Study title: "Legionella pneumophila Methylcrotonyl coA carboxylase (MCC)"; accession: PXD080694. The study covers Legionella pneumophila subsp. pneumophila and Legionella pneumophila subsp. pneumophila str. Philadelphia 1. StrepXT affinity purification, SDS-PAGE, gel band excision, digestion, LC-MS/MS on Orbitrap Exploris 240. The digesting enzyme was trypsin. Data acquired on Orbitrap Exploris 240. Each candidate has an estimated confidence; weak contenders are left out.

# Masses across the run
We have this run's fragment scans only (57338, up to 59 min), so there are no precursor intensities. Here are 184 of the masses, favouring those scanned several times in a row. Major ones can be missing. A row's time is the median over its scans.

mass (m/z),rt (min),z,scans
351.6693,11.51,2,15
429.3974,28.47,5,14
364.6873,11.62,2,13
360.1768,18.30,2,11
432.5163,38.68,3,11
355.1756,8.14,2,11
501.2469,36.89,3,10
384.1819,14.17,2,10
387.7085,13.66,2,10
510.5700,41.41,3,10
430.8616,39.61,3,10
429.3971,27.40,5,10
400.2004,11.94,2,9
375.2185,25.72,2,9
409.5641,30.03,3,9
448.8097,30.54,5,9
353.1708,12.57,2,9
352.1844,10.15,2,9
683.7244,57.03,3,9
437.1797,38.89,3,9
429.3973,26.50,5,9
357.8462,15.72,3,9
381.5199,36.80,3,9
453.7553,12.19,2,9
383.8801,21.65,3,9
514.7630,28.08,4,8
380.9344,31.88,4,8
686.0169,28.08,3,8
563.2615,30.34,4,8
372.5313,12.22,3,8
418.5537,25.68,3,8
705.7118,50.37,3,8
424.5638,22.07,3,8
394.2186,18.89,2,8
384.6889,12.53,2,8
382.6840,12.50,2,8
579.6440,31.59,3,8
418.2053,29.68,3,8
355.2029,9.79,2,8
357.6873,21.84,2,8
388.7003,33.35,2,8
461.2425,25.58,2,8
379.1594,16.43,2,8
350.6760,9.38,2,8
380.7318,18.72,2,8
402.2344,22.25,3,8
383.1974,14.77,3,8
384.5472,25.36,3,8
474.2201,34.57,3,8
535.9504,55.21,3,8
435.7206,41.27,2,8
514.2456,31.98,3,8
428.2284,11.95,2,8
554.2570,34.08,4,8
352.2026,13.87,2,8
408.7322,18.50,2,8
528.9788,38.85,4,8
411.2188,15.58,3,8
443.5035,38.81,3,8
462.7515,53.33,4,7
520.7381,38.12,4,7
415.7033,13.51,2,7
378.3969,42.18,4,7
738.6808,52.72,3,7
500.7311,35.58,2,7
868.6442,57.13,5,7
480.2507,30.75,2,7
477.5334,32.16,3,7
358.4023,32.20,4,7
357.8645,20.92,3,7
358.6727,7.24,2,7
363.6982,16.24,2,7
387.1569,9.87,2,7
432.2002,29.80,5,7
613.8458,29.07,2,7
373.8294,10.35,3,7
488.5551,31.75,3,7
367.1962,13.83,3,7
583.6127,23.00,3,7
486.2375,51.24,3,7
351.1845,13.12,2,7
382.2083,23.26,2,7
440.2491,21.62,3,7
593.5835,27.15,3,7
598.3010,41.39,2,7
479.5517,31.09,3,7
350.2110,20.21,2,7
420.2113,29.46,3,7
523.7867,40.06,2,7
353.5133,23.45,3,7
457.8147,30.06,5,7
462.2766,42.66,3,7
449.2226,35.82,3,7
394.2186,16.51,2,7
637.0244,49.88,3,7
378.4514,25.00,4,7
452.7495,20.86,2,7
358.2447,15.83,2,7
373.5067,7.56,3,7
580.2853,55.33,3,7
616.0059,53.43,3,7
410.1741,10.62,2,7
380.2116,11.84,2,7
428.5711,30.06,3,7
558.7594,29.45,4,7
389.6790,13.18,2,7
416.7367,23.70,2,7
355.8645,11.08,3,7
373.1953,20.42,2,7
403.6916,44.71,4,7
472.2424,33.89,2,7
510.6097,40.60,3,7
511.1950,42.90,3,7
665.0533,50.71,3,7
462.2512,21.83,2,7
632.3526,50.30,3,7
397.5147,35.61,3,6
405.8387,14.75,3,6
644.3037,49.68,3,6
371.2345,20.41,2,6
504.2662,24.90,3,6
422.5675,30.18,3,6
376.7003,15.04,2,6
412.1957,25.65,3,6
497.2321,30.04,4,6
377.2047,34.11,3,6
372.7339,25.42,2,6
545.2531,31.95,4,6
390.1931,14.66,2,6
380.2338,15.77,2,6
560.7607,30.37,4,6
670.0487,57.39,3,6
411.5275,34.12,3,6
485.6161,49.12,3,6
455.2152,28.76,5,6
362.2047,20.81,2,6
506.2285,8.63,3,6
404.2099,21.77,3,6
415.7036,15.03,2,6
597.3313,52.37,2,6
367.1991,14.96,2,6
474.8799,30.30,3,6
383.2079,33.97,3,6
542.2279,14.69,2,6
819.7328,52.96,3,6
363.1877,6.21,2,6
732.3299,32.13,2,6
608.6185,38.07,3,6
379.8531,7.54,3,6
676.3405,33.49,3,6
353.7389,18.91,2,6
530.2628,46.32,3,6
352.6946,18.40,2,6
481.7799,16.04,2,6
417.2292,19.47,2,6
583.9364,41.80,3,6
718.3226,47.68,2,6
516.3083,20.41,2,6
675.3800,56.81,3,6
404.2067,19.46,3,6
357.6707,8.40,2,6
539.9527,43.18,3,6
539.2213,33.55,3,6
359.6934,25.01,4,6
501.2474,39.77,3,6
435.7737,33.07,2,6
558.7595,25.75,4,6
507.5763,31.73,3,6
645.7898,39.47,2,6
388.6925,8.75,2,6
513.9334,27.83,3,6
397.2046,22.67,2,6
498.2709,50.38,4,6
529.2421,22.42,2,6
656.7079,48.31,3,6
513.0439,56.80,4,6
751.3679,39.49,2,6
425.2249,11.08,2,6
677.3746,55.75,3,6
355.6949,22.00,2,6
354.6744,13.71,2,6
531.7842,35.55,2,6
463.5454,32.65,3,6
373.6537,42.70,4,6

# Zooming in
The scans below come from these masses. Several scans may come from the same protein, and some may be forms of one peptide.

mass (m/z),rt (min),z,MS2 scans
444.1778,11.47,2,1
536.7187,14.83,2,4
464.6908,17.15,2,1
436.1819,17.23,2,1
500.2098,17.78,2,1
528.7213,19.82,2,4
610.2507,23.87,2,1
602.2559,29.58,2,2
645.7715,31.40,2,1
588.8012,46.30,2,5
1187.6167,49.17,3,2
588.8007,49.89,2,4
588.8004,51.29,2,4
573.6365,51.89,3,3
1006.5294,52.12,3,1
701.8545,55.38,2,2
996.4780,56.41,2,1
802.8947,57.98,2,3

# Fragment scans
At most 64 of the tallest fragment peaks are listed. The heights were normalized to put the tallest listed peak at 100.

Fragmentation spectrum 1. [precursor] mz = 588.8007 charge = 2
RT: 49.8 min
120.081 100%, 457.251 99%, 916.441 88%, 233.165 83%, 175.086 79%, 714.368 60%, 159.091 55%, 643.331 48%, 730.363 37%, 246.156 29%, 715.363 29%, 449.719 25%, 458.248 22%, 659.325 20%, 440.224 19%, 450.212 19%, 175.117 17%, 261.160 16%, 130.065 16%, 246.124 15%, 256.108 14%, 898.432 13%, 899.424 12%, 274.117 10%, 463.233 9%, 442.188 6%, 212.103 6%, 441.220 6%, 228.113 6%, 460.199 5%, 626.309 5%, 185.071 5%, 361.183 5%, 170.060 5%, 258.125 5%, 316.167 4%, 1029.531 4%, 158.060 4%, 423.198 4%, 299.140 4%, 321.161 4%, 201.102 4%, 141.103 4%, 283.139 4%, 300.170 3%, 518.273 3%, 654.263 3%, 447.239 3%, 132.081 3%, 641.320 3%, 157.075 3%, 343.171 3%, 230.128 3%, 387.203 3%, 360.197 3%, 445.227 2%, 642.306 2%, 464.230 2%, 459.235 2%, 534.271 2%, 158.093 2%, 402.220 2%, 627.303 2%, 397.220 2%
Peak identities: 120.081 imm. F; 158.093 y1-NH3+; 159.091 imm. W; 175.117 y1+; 212.103 internal-PN; 230.128 internal-AW-CO; 233.165 a2+; 246.124 internal-W[Oxidation]A-CO; 246.156 y2+; 258.125 internal-AW; 261.160 b2+; 274.117 internal-W[Oxidation]A; 283.139 internal-PNA; 316.167 internal-LW[Oxidation]; 343.171 y3-NH3+; 360.197 y3+; 387.203 internal-LW[Oxidation]A; 440.224 y4-NH3+; 445.227 b3-H2O+; 450.212 y7-NH3++; 457.251 y4+; 460.199 internal-W[Oxidation]AW; 463.233 b3+; 534.271 b4+; 626.309 y5-NH3+; 643.331 y5+; 714.368 y6+; 899.424 y7-NH3+; 916.441 y7+; 1029.531 y8+
Interpretation: FLW[Oxidation]AWPNAR - very low / FIW[Oxidation]AWPNAR - very low

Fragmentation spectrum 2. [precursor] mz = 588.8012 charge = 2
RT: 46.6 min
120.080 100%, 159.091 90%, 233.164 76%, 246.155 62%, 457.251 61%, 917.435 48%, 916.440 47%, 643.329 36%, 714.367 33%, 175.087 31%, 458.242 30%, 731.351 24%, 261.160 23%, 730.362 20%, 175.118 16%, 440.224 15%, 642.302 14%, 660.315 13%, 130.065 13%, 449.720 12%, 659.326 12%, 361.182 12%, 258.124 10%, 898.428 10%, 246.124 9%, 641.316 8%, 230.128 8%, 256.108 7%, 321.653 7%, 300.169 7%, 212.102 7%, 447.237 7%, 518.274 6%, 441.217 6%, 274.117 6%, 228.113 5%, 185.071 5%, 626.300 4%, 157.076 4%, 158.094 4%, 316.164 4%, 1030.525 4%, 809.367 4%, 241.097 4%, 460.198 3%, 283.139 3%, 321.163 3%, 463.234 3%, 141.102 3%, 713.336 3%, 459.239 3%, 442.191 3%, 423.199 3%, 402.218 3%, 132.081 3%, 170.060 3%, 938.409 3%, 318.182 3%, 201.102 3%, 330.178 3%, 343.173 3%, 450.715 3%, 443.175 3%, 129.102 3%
Peak identities: 120.080 imm. F; 158.094 y1-NH3+; 159.091 imm. W; 175.118 y1+; 212.102 internal-PN; 230.128 internal-WA-CO; 233.164 a2+; 246.124 internal-AW[Oxidation]-CO; 246.155 y2+; 258.124 internal-WA; 261.160 b2+; 274.117 internal-AW[Oxidation]; 283.139 internal-PNA; 300.169 internal-LW; 321.653 y5-NH3++; 343.173 y3-NH3+; 440.224 y4-NH3+; 447.237 b3+; 457.251 y4+; 460.198 internal-WAW[Oxidation]; 518.274 b4+; 642.302 y5-NH3+; 659.326 y5+; 713.336 y6-NH3+; 730.362 y6+; 916.440 y7+; 917.435 y7+ iso1
Interpretation: FLWAW[Oxidation]PNAR - very low / FIWAW[Oxidation]PNAR - very low

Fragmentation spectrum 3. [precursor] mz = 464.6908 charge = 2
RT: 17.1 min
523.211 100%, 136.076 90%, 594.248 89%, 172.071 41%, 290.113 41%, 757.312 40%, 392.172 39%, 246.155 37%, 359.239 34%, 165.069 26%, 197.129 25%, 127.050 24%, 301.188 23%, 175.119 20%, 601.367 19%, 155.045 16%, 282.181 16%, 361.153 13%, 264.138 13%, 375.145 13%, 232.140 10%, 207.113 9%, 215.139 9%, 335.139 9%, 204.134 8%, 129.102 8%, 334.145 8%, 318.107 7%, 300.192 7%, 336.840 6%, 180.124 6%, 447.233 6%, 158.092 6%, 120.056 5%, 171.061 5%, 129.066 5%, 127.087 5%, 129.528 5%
Peak identities: 136.076 imm. Y; 155.045 b2-NH3+; 158.092 y1-NH3+; 172.071 b2+; 175.119 y1+; 232.140 y2+; 318.107 b3-NH3+; 335.139 b3+; 375.145 y3-NH3+; 392.172 y3+; 523.211 y4+; 594.248 y5+; 757.312 y6+
Interpretation: GNYAMC[Carbamidomethyl]GR - high

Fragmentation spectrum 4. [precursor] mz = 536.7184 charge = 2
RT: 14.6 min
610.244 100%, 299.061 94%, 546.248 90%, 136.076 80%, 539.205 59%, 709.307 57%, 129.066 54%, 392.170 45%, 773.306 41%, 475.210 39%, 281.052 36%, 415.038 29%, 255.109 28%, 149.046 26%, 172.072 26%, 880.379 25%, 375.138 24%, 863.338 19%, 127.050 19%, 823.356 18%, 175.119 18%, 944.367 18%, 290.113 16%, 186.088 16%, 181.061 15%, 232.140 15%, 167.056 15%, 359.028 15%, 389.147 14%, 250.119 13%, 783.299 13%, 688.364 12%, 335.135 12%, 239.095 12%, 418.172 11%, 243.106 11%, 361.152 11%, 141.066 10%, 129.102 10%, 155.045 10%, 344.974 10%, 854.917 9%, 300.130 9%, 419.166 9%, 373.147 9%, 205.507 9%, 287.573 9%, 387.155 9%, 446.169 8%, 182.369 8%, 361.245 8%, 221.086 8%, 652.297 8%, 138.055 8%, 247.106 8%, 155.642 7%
Against scan 3, this peptide measures about 144.06 Da heavier. The peaks in common include scan 3's y1+, y2+ and y3+.
Peak identities: 129.066 b2+; 136.076 imm. Y; 175.119 y1+; 186.088 b3+; 232.140 y2+; 243.106 internal-AGN; 300.130 b4+; 335.135 internal-GNY; 387.155 y6++; 392.170 y3+; 446.169 b5-NH3+; 475.210 y4-CH4SO+; 539.205 y4+; 546.248 y5-CH4SO+; 610.244 y5+; 709.307 y6-CH4SO+; 773.306 y6+; 823.356 y7-CH4SO+; 944.367 y8+
Interpretation: GAGNYAM[Oxidation]C[Carbamidomethyl]GR - high

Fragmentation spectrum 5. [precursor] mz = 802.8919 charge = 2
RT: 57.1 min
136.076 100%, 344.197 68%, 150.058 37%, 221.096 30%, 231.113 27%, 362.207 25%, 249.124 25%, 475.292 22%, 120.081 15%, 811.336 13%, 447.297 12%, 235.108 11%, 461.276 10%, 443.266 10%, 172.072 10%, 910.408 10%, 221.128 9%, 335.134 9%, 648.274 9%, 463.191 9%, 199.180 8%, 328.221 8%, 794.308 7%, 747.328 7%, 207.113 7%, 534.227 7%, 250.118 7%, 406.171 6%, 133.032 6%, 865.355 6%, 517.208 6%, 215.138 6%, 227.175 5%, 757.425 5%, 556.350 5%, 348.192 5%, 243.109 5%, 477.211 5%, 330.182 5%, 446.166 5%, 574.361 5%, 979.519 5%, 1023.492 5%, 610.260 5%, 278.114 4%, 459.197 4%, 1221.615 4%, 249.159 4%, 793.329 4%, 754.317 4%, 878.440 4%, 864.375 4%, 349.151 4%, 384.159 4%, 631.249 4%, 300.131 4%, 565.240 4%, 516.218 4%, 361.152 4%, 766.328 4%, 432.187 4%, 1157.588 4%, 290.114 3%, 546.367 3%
Peak identities: 120.081 imm. F; 136.076 imm. Y; 150.058 y1+; 172.072 internal-GN; 199.180 internal-II-CO; 207.113 internal-SF-CO; 215.138 internal-TI; 221.096 y2+; 221.128 a2+; 227.175 internal-II; 231.113 b2-H2O+; 235.108 internal-SF; 243.109 internal-AGN; 249.124 b2+; 250.118 internal-NY-CO; 278.114 internal-NY; 300.131 internal-GAGN; 328.221 internal-TII; 335.134 internal-GNY; 344.197 b3-H2O+; 349.151 internal-NYA; 362.207 b3+; 384.159 y3+; 406.171 internal-AGNY; 447.297 a4+; 475.292 b4+; 546.367 a5+; 556.350 b5-H2O+; 574.361 b5+; 757.425 b8-H2O+; 979.519 b10+
Interpretation: FTIIVGGSFGAGNYAM - high

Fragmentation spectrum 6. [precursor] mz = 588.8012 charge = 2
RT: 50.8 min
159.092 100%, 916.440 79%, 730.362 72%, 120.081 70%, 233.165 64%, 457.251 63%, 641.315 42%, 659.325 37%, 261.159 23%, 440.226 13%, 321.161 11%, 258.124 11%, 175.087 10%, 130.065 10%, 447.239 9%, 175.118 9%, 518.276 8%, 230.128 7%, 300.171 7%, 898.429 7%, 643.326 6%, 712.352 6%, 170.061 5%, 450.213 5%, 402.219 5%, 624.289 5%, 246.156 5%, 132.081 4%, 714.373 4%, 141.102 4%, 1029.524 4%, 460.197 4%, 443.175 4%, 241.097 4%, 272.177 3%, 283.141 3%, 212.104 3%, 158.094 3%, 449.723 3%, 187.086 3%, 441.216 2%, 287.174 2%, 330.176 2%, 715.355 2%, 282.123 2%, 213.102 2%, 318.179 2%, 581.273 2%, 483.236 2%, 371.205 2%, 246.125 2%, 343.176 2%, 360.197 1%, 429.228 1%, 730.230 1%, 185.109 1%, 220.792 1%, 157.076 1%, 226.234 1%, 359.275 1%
Peak identities: 120.081 imm. F; 158.094 y1-NH3+; 159.092 imm. W; 175.118 y1+; 212.104 internal-PN; 230.128 internal-WA-CO; 233.165 a2+; 246.156 y2+; 258.124 internal-WA; 261.159 b2+; 272.177 internal-LW-CO; 283.141 internal-PNA; 300.171 internal-LW; 343.176 y3-NH3+; 360.197 y3+; 371.205 internal-LWA; 429.228 b3-H2O+; 440.226 y4-NH3+; 447.239 b3+; 450.213 y7-NH3++; 457.251 y4+; 460.197 internal-WAW[Oxidation]; 518.276 b4+; 659.325 y5+; 730.362 y6+; 916.440 y7+; 1029.524 y8+
Interpretation: FLWAW[Oxidation]PNAR - very low / FIWAW[Oxidation]PNAR - very low

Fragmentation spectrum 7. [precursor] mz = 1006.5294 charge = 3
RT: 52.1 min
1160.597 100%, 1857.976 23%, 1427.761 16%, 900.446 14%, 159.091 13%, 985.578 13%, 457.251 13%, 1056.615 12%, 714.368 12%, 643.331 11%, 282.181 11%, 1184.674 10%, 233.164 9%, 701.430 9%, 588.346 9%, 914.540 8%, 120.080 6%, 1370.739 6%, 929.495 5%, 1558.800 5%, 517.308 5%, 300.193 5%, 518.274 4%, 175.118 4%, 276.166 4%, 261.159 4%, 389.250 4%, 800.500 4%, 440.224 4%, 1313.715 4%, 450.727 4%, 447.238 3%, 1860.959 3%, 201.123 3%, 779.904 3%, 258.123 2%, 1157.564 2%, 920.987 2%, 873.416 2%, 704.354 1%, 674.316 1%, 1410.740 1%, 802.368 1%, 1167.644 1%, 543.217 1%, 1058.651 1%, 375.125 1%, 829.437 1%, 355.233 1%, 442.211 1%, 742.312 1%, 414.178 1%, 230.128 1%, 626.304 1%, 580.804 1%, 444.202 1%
Peak identities: 120.080 imm. F; 159.091 imm. W; 175.118 y1+; 201.123 internal-IS; 230.128 internal-WA-CO; 233.164 a2+; 258.123 internal-WA; 261.159 b2+; 276.166 y2+; 282.181 internal-ISV-H2O; 300.193 internal-ISV; 389.250 y3+; 414.178 internal-WP[Oxidation]N; 444.202 internal-WAW; 447.238 b3+; 517.308 y4+; 518.274 b4+; 588.346 y5+; 701.430 y6+; 704.354 b5+; 779.904 y15++; 800.500 y7+; 829.437 y16++; 914.540 y8+; 920.987 y18-NH3++; 929.495 y18++; 985.578 y9+; 1056.615 y10+; 1167.644 y11-NH3+; 1184.674 y11+; 1313.715 y12+; 1370.739 y13+; 1410.740 y14-NH3+; 1427.761 y14+; 1558.800 y15+; 1857.976 y18+
Interpretation: FLWAWP[Oxidation]NARISVMGGEQAANVLAQITR at M+2 - medium / FLWAW[Oxidation]PNARISVMGGEQAANVLAQITR at M+2 - very low

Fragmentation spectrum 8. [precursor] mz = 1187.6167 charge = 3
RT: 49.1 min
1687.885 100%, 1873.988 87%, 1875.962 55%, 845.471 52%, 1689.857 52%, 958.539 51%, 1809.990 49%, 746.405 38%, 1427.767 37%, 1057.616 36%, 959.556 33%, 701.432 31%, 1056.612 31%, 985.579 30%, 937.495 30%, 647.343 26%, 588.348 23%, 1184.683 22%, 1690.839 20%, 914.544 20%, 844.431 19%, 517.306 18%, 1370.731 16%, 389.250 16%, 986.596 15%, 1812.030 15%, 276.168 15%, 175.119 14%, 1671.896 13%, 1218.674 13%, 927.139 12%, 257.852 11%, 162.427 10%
Peak identities: 175.119 y1+; 276.168 y2+; 389.250 y3+; 517.306 y4+; 588.348 y5+; 701.432 y6+; 914.544 y8+; 985.579 y9+; 1056.612 y10+; 1057.616 y10+ iso1; 1184.683 y11+; 1370.731 y13+; 1427.767 y14+
Interpretation: AYAPRFLWAWPN[Deamidated]ARISVMGGEQAANVLAQITR at M+2 - low / AYAPRFLWAWPNARISVMGGEQAANVLAQITR at M+3 - very low / AYAPRFIWAWPNARISVMGGEQAANVLAQITR at M+3 - very low

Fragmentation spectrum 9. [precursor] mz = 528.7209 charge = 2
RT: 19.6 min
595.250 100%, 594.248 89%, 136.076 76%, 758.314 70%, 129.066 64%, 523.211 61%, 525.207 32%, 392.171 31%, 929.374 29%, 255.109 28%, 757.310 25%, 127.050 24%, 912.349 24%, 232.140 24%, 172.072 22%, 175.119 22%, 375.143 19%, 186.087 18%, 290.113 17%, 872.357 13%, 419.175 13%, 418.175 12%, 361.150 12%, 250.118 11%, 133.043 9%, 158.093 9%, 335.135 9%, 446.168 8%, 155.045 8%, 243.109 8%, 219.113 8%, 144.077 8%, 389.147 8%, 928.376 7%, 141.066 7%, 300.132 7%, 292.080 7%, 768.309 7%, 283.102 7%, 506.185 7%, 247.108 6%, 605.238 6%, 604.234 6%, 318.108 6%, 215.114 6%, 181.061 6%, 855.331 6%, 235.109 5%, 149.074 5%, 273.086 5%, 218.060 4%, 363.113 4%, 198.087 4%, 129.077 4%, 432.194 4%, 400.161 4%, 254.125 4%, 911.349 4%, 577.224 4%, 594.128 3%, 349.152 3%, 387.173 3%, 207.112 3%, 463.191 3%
Against scan 4, this peptide measures about 15.99 Da lighter. Shared peaks include scan 4's b2+, b3+, b4+, y1+, y2+ and y3+. Moved by the same mass: scan 4's y4+ to 523.211, y5+ to 594.248, y6+ to 757.310, y8+ to 928.376.
Peak identities: 129.066 b2+; 133.043 imm. C(cam); 136.076 imm. Y; 144.077 internal-GN-CO; 158.093 a3+; 172.072 internal-GN; 175.119 y1+; 186.087 b3+; 207.112 internal-YA-CO; 215.114 y2-NH3+; 218.060 internal-C[Carbamidomethyl]G; 232.140 y2+; 235.109 internal-YA; 243.109 internal-AGN; 283.102 b4-NH3+; 292.080 internal-MC[Carbamidomethyl]; 300.132 b4+; 335.135 internal-GNY; 349.152 internal-NYA; 363.113 internal-AMC[Carbamidomethyl]; 375.143 y3-NH3+; 392.171 y3+; 446.168 b5-NH3+; 463.191 b5+; 506.185 y4-NH3+; 523.211 y4+; 577.224 y5-NH3+; 594.248 y5+; 757.310 y6+; 911.349 y8-NH3+; 928.376 y8+
Interpretation: GAGNYAMC[Carbamidomethyl]GR - high

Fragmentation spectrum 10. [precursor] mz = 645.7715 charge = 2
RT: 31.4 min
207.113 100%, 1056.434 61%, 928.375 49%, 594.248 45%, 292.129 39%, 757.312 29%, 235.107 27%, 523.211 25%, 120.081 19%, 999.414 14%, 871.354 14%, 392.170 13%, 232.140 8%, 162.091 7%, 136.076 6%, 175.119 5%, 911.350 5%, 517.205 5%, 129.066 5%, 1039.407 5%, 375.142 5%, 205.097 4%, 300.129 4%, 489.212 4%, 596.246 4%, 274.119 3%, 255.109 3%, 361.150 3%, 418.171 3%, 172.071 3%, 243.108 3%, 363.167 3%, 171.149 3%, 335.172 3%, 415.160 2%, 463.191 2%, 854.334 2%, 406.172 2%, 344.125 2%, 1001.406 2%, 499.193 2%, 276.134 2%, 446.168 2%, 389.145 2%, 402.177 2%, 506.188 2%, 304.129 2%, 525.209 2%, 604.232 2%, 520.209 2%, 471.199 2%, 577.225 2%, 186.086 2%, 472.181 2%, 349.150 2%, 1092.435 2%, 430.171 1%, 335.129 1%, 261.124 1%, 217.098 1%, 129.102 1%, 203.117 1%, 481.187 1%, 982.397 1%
Compared with scan 9, the neutral mass is about 234.10 Da heavier. The peaks in common include scan 9's y1+, y2+, y3+, y4+, y5+, y6+ and y8+. Shifted by that mass: that scan's b2+ to 363.167 (b4+ here).
Peak identities: 120.081 imm. F; 129.066 internal-GA; 136.076 imm. Y; 172.071 internal-GN; 175.119 y1+; 186.086 internal-GAG; 205.097 internal-FG; 207.113 a2+; 217.098 b2-H2O+; 232.140 y2+; 235.107 b2+; 243.108 internal-AGN; 274.119 b3-H2O+; 276.134 internal-FGA; 292.129 b3+; 300.129 internal-GAGN; 335.172 a4+; 349.150 internal-NYA; 363.167 b4+; 375.142 y3-NH3+; 392.170 y3+; 402.177 b5-H2O+; 406.172 internal-AGNY; 506.188 y4-NH3+; 517.205 b6-NH3+; 520.209 y10-NH3++; 523.211 y4+; 577.225 y5-NH3+; 594.248 y5+; 757.312 y6+; 854.334 y7-NH3+; 871.354 y7+; 911.350 y8-NH3+; 928.375 y8+; 999.414 y9+; 1039.407 y10-NH3+; 1056.434 y10+
Interpretation: SFGAGNYAMC[Carbamidomethyl]GR - high

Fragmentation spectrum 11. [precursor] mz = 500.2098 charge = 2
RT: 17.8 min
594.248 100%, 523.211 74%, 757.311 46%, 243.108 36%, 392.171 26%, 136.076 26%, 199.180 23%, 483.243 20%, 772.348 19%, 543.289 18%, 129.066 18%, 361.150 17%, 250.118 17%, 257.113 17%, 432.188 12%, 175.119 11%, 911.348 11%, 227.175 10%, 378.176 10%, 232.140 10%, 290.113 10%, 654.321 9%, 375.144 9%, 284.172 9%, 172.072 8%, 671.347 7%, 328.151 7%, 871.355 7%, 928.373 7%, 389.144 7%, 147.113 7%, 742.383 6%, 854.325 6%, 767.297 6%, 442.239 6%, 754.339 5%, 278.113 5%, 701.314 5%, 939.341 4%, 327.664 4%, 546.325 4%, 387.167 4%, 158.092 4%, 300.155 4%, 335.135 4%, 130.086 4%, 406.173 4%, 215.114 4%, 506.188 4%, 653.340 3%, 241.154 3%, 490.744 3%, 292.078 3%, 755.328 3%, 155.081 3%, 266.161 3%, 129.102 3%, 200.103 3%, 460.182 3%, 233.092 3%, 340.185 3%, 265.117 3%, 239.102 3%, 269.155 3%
Compared with scan 9, this peptide measures about 57.02 Da lighter. Recurring here: that scan's y1+, y2+, y3+, y4+, y5+, y6+ and y8+. Moved by the same mass: that scan's b3+ to 129.066 (b2+ here), b4+ to 243.108 (b3+ here), b5+ to 406.173 (b4+ here).
Peak identities: 129.066 b2+; 136.076 imm. Y; 158.092 y1-NH3+; 172.072 internal-GN; 175.119 y1+; 215.114 a3+; 232.140 y2+; 243.108 b3+; 250.118 internal-NY-CO; 278.113 internal-NY; 292.078 internal-MC[Carbamidomethyl]; 335.135 internal-GNY; 375.144 y3-NH3+; 378.176 a4+; 389.144 b4-NH3+; 392.171 y3+; 406.173 b4+; 460.182 b5-NH3+; 506.188 y4-NH3+; 523.211 y4+; 594.248 y5+; 757.311 y6+; 854.325 y7-NH3+; 871.355 y7+; 911.348 y8-NH3+; 928.373 y8+
Interpretation: AGNYAMC[Carbamidomethyl]GR - high

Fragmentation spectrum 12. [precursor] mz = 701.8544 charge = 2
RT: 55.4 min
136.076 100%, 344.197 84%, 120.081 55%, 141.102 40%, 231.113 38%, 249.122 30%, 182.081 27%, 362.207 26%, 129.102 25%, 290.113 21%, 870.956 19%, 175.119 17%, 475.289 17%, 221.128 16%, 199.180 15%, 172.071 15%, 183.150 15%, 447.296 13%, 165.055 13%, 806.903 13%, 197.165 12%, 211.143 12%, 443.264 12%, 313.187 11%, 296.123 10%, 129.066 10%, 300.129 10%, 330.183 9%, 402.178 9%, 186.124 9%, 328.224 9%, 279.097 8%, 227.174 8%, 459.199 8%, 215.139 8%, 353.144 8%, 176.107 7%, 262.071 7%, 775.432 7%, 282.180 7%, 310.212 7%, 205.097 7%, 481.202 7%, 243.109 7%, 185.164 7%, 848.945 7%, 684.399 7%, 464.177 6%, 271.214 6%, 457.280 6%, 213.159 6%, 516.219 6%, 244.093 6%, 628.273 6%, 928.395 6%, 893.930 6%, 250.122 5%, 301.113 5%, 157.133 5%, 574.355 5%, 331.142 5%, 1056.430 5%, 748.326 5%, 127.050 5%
Against scan 5, this peptide measures about 202.07 Da lighter. Shared peaks include scan 5's b2+, b3+, b4+ and b5+. Shifted by that mass: scan 5's y3+ to 182.081 (y1+ here).
Peak identities: 120.081 imm. F; 129.066 internal-GA; 136.076 imm. Y; 172.071 internal-GN; 182.081 y1+; 185.164 internal-IV-CO; 199.180 internal-II-CO; 205.097 internal-FG; 213.159 internal-IV; 215.139 internal-TI; 221.128 a2+; 227.174 internal-II; 231.113 b2-H2O+; 243.109 internal-AGN; 249.122 b2+; 279.097 y2-NH3+; 296.123 y2+; 300.129 internal-GAGN; 310.212 internal-TII-H2O; 328.224 internal-TII; 344.197 b3-H2O+; 353.144 y3+; 362.207 b3+; 447.296 a4+; 457.280 b4-H2O+; 464.177 y5-NH3+; 475.289 b4+; 481.202 y5+; 574.355 b5+; 628.273 y6+; 775.432 b8+
Interpretation: FTIIVGGSFGAGNY - high

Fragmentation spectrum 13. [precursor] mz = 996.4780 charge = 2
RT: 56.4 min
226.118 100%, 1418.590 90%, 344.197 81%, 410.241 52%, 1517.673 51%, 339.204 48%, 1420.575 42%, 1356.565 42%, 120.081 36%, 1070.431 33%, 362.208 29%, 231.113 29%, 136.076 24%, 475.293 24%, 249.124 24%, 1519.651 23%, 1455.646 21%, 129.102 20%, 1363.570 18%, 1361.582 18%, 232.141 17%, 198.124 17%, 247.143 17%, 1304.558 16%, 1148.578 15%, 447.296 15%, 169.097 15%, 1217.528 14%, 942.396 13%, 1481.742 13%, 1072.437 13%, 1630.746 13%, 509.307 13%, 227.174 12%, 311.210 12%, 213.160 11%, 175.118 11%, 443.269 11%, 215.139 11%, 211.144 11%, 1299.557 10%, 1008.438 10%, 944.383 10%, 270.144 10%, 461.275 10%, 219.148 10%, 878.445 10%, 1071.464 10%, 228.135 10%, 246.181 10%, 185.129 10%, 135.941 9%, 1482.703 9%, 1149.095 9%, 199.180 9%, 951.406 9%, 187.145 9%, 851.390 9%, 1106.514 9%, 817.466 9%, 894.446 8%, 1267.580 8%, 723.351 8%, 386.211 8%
Relative to scan 5, the neutral mass is about 387.17 Da heavier. Shared peaks include that scan's b2+, b3+ and b4+.
Peak identities: 120.081 imm. F; 136.076 imm. Y; 175.118 y1+; 187.145 internal-TI-CO; 199.180 internal-II-CO; 213.160 internal-IV; 215.139 internal-TI; 227.174 internal-II; 231.113 b2-H2O+; 232.141 y2+; 249.124 b2+; 344.197 b3-H2O+; 362.208 b3+; 447.296 a4+; 475.293 b4+; 942.396 y8+; 1070.431 y10+; 1217.528 y11+; 1304.558 y12+; 1361.582 y13+; 1418.590 y14+; 1517.673 y15+; 1630.746 y16+
Interpretation: FTIIVGGSFGAGNYAMC[Propionamide]GR - medium

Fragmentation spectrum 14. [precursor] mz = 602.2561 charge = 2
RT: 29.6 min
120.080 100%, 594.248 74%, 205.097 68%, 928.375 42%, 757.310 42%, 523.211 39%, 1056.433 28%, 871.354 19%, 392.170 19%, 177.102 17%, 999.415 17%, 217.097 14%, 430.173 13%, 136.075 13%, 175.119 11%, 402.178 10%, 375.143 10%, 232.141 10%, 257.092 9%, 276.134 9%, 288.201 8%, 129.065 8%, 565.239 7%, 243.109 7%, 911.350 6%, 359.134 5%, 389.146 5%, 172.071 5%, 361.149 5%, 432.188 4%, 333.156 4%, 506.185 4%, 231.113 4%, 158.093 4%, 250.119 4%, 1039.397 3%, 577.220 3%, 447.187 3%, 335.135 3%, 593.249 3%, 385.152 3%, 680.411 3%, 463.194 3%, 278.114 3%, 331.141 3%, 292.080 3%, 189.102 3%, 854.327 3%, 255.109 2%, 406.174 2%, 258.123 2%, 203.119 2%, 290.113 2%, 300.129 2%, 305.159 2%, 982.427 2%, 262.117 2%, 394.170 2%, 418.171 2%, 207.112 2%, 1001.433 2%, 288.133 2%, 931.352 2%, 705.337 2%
Against scan 10, this peptide measures about 87.03 Da lighter. The peaks in common include scan 10's y3+, y4+, y5+, y6+, y7+, y8+, y9+ and y10+. Moved by the same mass: that scan's b3+ to 205.097 (b2+ here), b4+ to 276.134 (b3+ here).
Peak identities: 120.080 imm. F; 129.065 internal-GA; 136.075 imm. Y; 158.093 y1-NH3+; 172.071 internal-GN; 175.119 y1+; 177.102 a2+; 205.097 b2+; 232.141 y2+; 243.109 internal-AGN; 250.119 internal-NY-CO; 258.123 b3-H2O+; 276.134 b3+; 278.114 internal-NY; 292.080 internal-MC[Carbamidomethyl]; 300.129 internal-GAGN; 305.159 a4+; 333.156 b4+; 335.135 internal-GNY; 375.143 y3-NH3+; 392.170 y3+; 406.174 internal-AGNY; 430.173 b5-NH3+; 506.185 y4-NH3+; 523.211 y4+; 577.220 y5-NH3+; 593.249 p-H2O++; 594.248 y5+; 757.310 y6+; 854.327 y7-NH3+; 871.354 y7+; 911.350 y8-NH3+; 928.375 y8+; 999.415 y9+; 1056.433 y10+
Interpretation: FGAGNYAMC[Carbamidomethyl]GR - high

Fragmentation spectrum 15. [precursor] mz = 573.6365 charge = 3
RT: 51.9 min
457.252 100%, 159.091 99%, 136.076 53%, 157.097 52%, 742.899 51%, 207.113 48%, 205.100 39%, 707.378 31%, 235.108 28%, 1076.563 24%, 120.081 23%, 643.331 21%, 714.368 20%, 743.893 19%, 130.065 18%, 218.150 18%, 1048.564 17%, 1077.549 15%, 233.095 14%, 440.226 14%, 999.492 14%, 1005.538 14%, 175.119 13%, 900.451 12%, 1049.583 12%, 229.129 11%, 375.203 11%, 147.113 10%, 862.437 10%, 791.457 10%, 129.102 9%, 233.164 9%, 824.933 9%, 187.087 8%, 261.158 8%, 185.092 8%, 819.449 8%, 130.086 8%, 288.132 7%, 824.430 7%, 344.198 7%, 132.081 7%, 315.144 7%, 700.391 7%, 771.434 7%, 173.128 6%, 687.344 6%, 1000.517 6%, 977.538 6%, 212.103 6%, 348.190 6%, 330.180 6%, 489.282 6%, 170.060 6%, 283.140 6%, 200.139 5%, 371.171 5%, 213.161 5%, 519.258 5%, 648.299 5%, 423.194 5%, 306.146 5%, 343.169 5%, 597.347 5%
Peak identities: 120.081 imm. F; 136.076 imm. Y; 159.091 imm. W; 175.119 y1+; 207.113 a2+; 212.103 internal-PN; 229.129 y4++; 233.164 internal-FL-CO; 235.108 b2+; 261.158 internal-FL; 283.140 internal-PNA; 288.132 b3-H2O+; 306.146 b3+; 343.169 y3-NH3+; 440.226 y4-NH3+; 457.252 y4+; 643.331 y5+; 700.391 internal-PRFLW; 707.378 y11++; 714.368 y6+; 742.899 y12++; 771.434 internal-PRFLWA; 791.457 a7+; 819.449 b7+; 824.430 y13++; 824.933 y13++ iso1; 900.451 y7+; 977.538 a8+; 1005.538 b8+; 1076.563 b9+
Interpretation: AYAPRFLWAWPNAR - low / AYAPRFIWAWPNAR - low

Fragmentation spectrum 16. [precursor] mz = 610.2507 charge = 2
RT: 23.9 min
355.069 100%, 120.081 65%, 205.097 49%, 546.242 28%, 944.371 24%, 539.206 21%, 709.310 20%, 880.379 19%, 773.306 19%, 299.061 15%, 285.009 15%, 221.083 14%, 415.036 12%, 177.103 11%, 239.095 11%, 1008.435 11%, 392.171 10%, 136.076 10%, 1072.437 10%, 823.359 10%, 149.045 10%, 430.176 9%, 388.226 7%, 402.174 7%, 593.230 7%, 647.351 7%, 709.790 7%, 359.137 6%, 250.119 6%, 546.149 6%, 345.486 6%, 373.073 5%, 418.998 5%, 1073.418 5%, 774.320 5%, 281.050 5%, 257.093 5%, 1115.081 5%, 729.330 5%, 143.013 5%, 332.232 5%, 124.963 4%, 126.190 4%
Relative to scan 14, this peptide measures about 15.99 Da heavier. The peaks in common include scan 14's b2+ and y3+. Shifted by that mass: that scan's y4+ to 539.206, y6+ to 773.306, y8+ to 944.371, y10+ to 1072.437.
Peak identities: 120.081 imm. F; 136.076 imm. Y; 177.103 a2+; 205.097 b2+; 392.171 y3+; 430.176 b5-NH3+; 539.206 y4+; 546.242 y5-CH4SO+; 593.230 b6-NH3+; 709.310 y6-CH4SO+; 773.306 y6+; 944.371 y8+; 1008.435 y10-CH4SO+; 1072.437 y10+
Interpretation: FGAGNYAM[Oxidation]C[Carbamidomethyl]GR - high

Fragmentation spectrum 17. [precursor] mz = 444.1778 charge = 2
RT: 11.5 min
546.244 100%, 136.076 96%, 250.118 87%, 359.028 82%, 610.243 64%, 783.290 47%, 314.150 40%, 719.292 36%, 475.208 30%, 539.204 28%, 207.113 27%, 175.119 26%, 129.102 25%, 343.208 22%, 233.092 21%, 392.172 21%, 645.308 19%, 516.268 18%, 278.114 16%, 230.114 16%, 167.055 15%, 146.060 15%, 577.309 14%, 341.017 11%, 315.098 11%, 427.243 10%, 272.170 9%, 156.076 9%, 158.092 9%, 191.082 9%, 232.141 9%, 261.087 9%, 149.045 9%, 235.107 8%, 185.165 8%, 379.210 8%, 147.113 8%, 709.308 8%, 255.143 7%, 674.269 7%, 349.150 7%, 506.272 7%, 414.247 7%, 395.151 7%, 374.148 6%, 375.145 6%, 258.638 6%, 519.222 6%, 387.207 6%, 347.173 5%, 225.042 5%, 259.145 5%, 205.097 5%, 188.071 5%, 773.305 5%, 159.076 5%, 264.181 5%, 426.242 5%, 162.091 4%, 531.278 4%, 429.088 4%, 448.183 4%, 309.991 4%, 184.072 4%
Against scan 4, this peptide measures about 185.08 Da lighter. Recurring here: scan 4's y1+, y2+, y3+, y4+, y5+ and y6+.
Peak identities: 136.076 imm. Y; 158.092 y1-NH3+; 175.119 y1+; 232.141 y2+; 250.118 a2+; 261.087 b2-NH3+; 278.114 b2+; 349.150 b3+; 375.145 y3-NH3+; 392.172 y3+; 475.208 y4-CH4SO+; 539.204 y4+; 546.244 y5-CH4SO+; 610.243 y5+; 709.308 y6-CH4SO+; 773.305 y6+
Interpretation: NYAM[Oxidation]C[Carbamidomethyl]GR - high

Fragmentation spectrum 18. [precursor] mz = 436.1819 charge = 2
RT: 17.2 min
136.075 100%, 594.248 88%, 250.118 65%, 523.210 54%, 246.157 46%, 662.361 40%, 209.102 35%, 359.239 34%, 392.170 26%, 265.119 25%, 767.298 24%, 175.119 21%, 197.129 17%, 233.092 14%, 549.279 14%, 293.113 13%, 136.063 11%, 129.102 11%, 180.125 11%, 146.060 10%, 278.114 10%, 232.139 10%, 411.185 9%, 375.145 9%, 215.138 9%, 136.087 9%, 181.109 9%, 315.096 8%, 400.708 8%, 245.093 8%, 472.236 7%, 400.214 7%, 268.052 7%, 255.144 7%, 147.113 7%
Compared with scan 17, this peptide measures about 15.99 Da lighter. Recurring here: that scan's b2+, y1+, y2+ and y3+. Moved by the same mass: scan 17's y4+ to 523.210, y5+ to 594.248.
Peak identities: 136.075 imm. Y; 175.119 y1+; 232.139 y2+; 250.118 a2+; 278.114 b2+; 375.145 y3-NH3+; 392.170 y3+; 523.210 y4+; 594.248 y5+
Interpretation: NYAMC[Carbamidomethyl]GR - high

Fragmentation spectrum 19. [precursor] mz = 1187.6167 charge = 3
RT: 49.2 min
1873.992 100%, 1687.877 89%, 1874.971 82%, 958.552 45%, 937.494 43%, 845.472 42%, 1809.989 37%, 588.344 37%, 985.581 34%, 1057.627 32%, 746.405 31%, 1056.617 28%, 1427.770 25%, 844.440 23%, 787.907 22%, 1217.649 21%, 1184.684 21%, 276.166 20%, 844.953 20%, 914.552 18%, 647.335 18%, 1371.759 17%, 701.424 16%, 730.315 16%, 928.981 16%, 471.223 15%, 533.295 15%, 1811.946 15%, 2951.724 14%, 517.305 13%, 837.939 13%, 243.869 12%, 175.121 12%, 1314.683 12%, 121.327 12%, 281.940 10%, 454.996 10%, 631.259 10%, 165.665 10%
Peak identities: 175.121 y1+; 276.166 y2+; 517.305 y4+; 588.344 y5+; 701.424 y6+; 914.552 y8+; 985.581 y9+; 1056.617 y10+; 1057.627 y10+ iso1; 1184.684 y11+; 1427.770 y14+
Interpretation: AYAPRFLWAWPN[Deamidated]ARISVMGGEQAANVLAQITR at M+2 - low / AYAPRFLWAWPNARISVMGGEQAANVLAQITR at M+3 - very low / AYAPRFIWAWPNARISVMGGEQAANVLAQITR at M+3 - very low

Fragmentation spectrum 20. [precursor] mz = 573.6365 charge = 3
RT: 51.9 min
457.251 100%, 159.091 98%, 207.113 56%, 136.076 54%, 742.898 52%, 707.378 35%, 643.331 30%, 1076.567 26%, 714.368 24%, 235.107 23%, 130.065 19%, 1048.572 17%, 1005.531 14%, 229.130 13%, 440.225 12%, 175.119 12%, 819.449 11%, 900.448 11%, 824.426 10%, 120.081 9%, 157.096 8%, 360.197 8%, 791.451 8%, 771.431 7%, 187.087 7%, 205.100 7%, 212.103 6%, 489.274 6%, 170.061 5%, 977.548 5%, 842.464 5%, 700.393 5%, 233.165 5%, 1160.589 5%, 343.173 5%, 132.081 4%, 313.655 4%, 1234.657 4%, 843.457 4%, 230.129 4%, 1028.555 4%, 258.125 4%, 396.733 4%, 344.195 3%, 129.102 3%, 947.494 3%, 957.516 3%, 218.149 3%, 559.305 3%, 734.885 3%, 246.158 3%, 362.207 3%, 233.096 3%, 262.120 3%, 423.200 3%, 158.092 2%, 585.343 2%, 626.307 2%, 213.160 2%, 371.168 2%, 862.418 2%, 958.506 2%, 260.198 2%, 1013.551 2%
Peak identities: 120.081 imm. F; 136.076 imm. Y; 158.092 y1-NH3+; 159.091 imm. W; 175.119 y1+; 207.113 a2+; 212.103 internal-PN; 229.130 y4++; 230.129 internal-WA-CO; 235.107 b2+; 246.158 y2+; 258.125 internal-WA; 313.655 y5-NH3++; 343.173 y3-NH3+; 360.197 y3+; 440.225 y4-NH3+; 457.251 y4+; 626.307 y5-NH3+; 643.331 y5+; 700.393 internal-PRFLW; 707.378 y11++; 714.368 y6+; 742.898 y12++; 771.431 internal-PRFLWA; 791.451 a7+; 819.449 b7+; 824.426 y13++; 900.448 y7+; 1005.531 b8+; 1048.572 a9+; 1076.567 b9+; 1160.589 y9+
Interpretation: AYAPRFLWAWPNAR - low / AYAPRFIWAWPNAR - low

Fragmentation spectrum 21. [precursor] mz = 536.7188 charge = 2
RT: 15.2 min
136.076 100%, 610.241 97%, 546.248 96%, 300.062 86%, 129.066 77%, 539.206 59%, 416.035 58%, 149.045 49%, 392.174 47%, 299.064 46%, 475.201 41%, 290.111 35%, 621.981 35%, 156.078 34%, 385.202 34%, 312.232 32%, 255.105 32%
Same precursor as scan 4. The peaks in common include that scan's b2+, y3+, y4+ and y5+.
Peak identities: 129.066 b2+; 136.076 imm. Y; 392.174 y3+; 539.206 y4+; 546.248 y5-CH4SO+; 610.241 y5+
Interpretation: GAGNYAM[Oxidation]C[Carbamidomethyl]GR - medium

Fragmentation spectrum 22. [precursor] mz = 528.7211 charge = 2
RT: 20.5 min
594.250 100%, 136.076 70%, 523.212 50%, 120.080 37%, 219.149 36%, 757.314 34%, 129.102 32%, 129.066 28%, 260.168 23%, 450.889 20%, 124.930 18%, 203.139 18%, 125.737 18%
The same precursor as scan 9. Shared peaks include that scan's b2+, y4+, y5+ and y6+.
Peak identities: 129.066 b2+; 136.076 imm. Y; 523.212 y4+; 594.250 y5+; 757.314 y6+
Interpretation: GAGNYAMC[Carbamidomethyl]GR - fairly high

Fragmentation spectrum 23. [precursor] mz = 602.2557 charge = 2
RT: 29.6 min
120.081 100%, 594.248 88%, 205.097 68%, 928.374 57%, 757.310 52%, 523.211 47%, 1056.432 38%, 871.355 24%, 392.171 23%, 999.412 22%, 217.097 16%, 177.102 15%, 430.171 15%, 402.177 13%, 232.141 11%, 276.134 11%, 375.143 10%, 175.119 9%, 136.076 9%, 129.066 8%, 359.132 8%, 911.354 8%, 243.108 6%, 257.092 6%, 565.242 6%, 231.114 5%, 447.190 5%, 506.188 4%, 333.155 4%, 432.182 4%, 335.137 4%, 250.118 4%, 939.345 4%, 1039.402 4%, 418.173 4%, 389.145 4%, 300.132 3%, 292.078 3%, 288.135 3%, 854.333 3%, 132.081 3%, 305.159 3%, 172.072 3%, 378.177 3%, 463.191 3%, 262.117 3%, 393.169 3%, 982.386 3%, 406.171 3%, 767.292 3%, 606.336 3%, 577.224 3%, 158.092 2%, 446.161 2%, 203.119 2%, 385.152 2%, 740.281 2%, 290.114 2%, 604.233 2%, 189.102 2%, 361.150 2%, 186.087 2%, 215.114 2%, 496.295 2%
Same precursor as scan 14 and at about the same time. Shared peaks include scan 14's y3+, y4+, y5+, y6+, y7+, y8+, y9+ and y10+.
Peak identities: 120.081 imm. F; 129.066 internal-GA; 136.076 imm. Y; 158.092 y1-NH3+; 172.072 internal-GN; 175.119 y1+; 177.102 a2+; 186.087 internal-GAG; 205.097 b2+; 215.114 y2-NH3+; 232.141 y2+; 243.108 internal-AGN; 276.134 b3+; 292.078 internal-MC[Carbamidomethyl]; 300.132 internal-GAGN; 305.159 a4+; 333.155 b4+; 335.137 internal-GNY; 375.143 y3-NH3+; 392.171 y3+; 406.171 internal-AGNY; 430.171 b5-NH3+; 506.188 y4-NH3+; 523.211 y4+; 577.224 y5-NH3+; 594.248 y5+; 740.281 y6-NH3+; 757.310 y6+; 854.333 y7-NH3+; 871.355 y7+; 911.354 y8-NH3+; 928.374 y8+; 982.386 y9-NH3+; 999.412 y9+; 1039.402 y10-NH3+; 1056.432 y10+
Interpretation: FGAGNYAMC[Carbamidomethyl]GR - high

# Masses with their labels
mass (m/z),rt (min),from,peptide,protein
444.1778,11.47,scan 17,NYAM[Oxidation]C[Carbamidomethyl]GR,Propionyl CoA carboxylase beta subunit (Q5ZUH1)
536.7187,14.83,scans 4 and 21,GAGNYAM[Oxidation]C[Carbamidomethyl]GR,Propionyl CoA carboxylase beta subunit (Q5ZUH1)
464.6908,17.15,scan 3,GNYAMC[Carbamidomethyl]GR,Propionyl CoA carboxylase beta subunit (Q5ZUH1)
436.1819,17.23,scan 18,NYAMC[Carbamidomethyl]GR,Propionyl CoA carboxylase beta subunit (Q5ZUH1)
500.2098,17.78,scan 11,AGNYAMC[Carbamidomethyl]GR,Propionyl CoA carboxylase beta subunit (Q5ZUH1)
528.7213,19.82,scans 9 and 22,GAGNYAMC[Carbamidomethyl]GR,Propionyl CoA carboxylase beta subunit (Q5ZUH1)
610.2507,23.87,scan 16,FGAGNYAM[Oxidation]C[Carbamidomethyl]GR,Propionyl CoA carboxylase beta subunit (Q5ZUH1)
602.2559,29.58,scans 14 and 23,FGAGNYAMC[Carbamidomethyl]GR,Propionyl CoA carboxylase beta subunit (Q5ZUH1)
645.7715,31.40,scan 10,SFGAGNYAMC[Carbamidomethyl]GR,Propionyl CoA carboxylase beta subunit (Q5ZUH1)
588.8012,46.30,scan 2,FLWAW[Oxidation]PNAR (only a guess),"Propionyl CoA carboxylase beta subunit (Q5ZUH1), if the peptide is right"
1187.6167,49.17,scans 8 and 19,AYAPRFLWAWPN[Deamidated]ARISVMGGEQAANVLAQITR at M+2 (I or L uncertain),Propionyl CoA carboxylase beta subunit (Q5ZUH1)
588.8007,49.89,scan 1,FLW[Oxidation]AWPNAR (only a guess),"Propionyl CoA carboxylase beta subunit (Q5ZUH1), if the peptide is right"
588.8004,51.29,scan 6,FLWAW[Oxidation]PNAR (only a guess),"Propionyl CoA carboxylase beta subunit (Q5ZUH1), if the peptide is right"
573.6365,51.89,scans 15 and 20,AYAPRFLWAWPNAR (I or L uncertain),Propionyl CoA carboxylase beta subunit (Q5ZUH1)
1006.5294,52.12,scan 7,FLWAWP[Oxidation]NARISVMGGEQAANVLAQITR at M+2 (site uncertain),Propionyl CoA carboxylase beta subunit (Q5ZUH1)
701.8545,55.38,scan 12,FTIIVGGSFGAGNY,Propionyl CoA carboxylase beta subunit (Q5ZUH1)
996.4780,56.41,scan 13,FTIIVGGSFGAGNYAMC[Propionamide]GR (uncertain),"Propionyl CoA carboxylase beta subunit (Q5ZUH1), if the peptide is right"
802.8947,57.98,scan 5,FTIIVGGSFGAGNYAM,Propionyl CoA carboxylase beta subunit (Q5ZUH1)

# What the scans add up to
- Scans 3, 4, 5, 7, 8, 9, 10, 11, 12, 14, 15, 16, 17, 18, 19, 20, 22 and 23: 11 peptides of Propionyl CoA carboxylase beta subunit (lpg1827, Q5ZUH1). These scans cover residues 409-459 of its 535 residues. Scans 1, 2, 6, 13 and 21 may belong here too.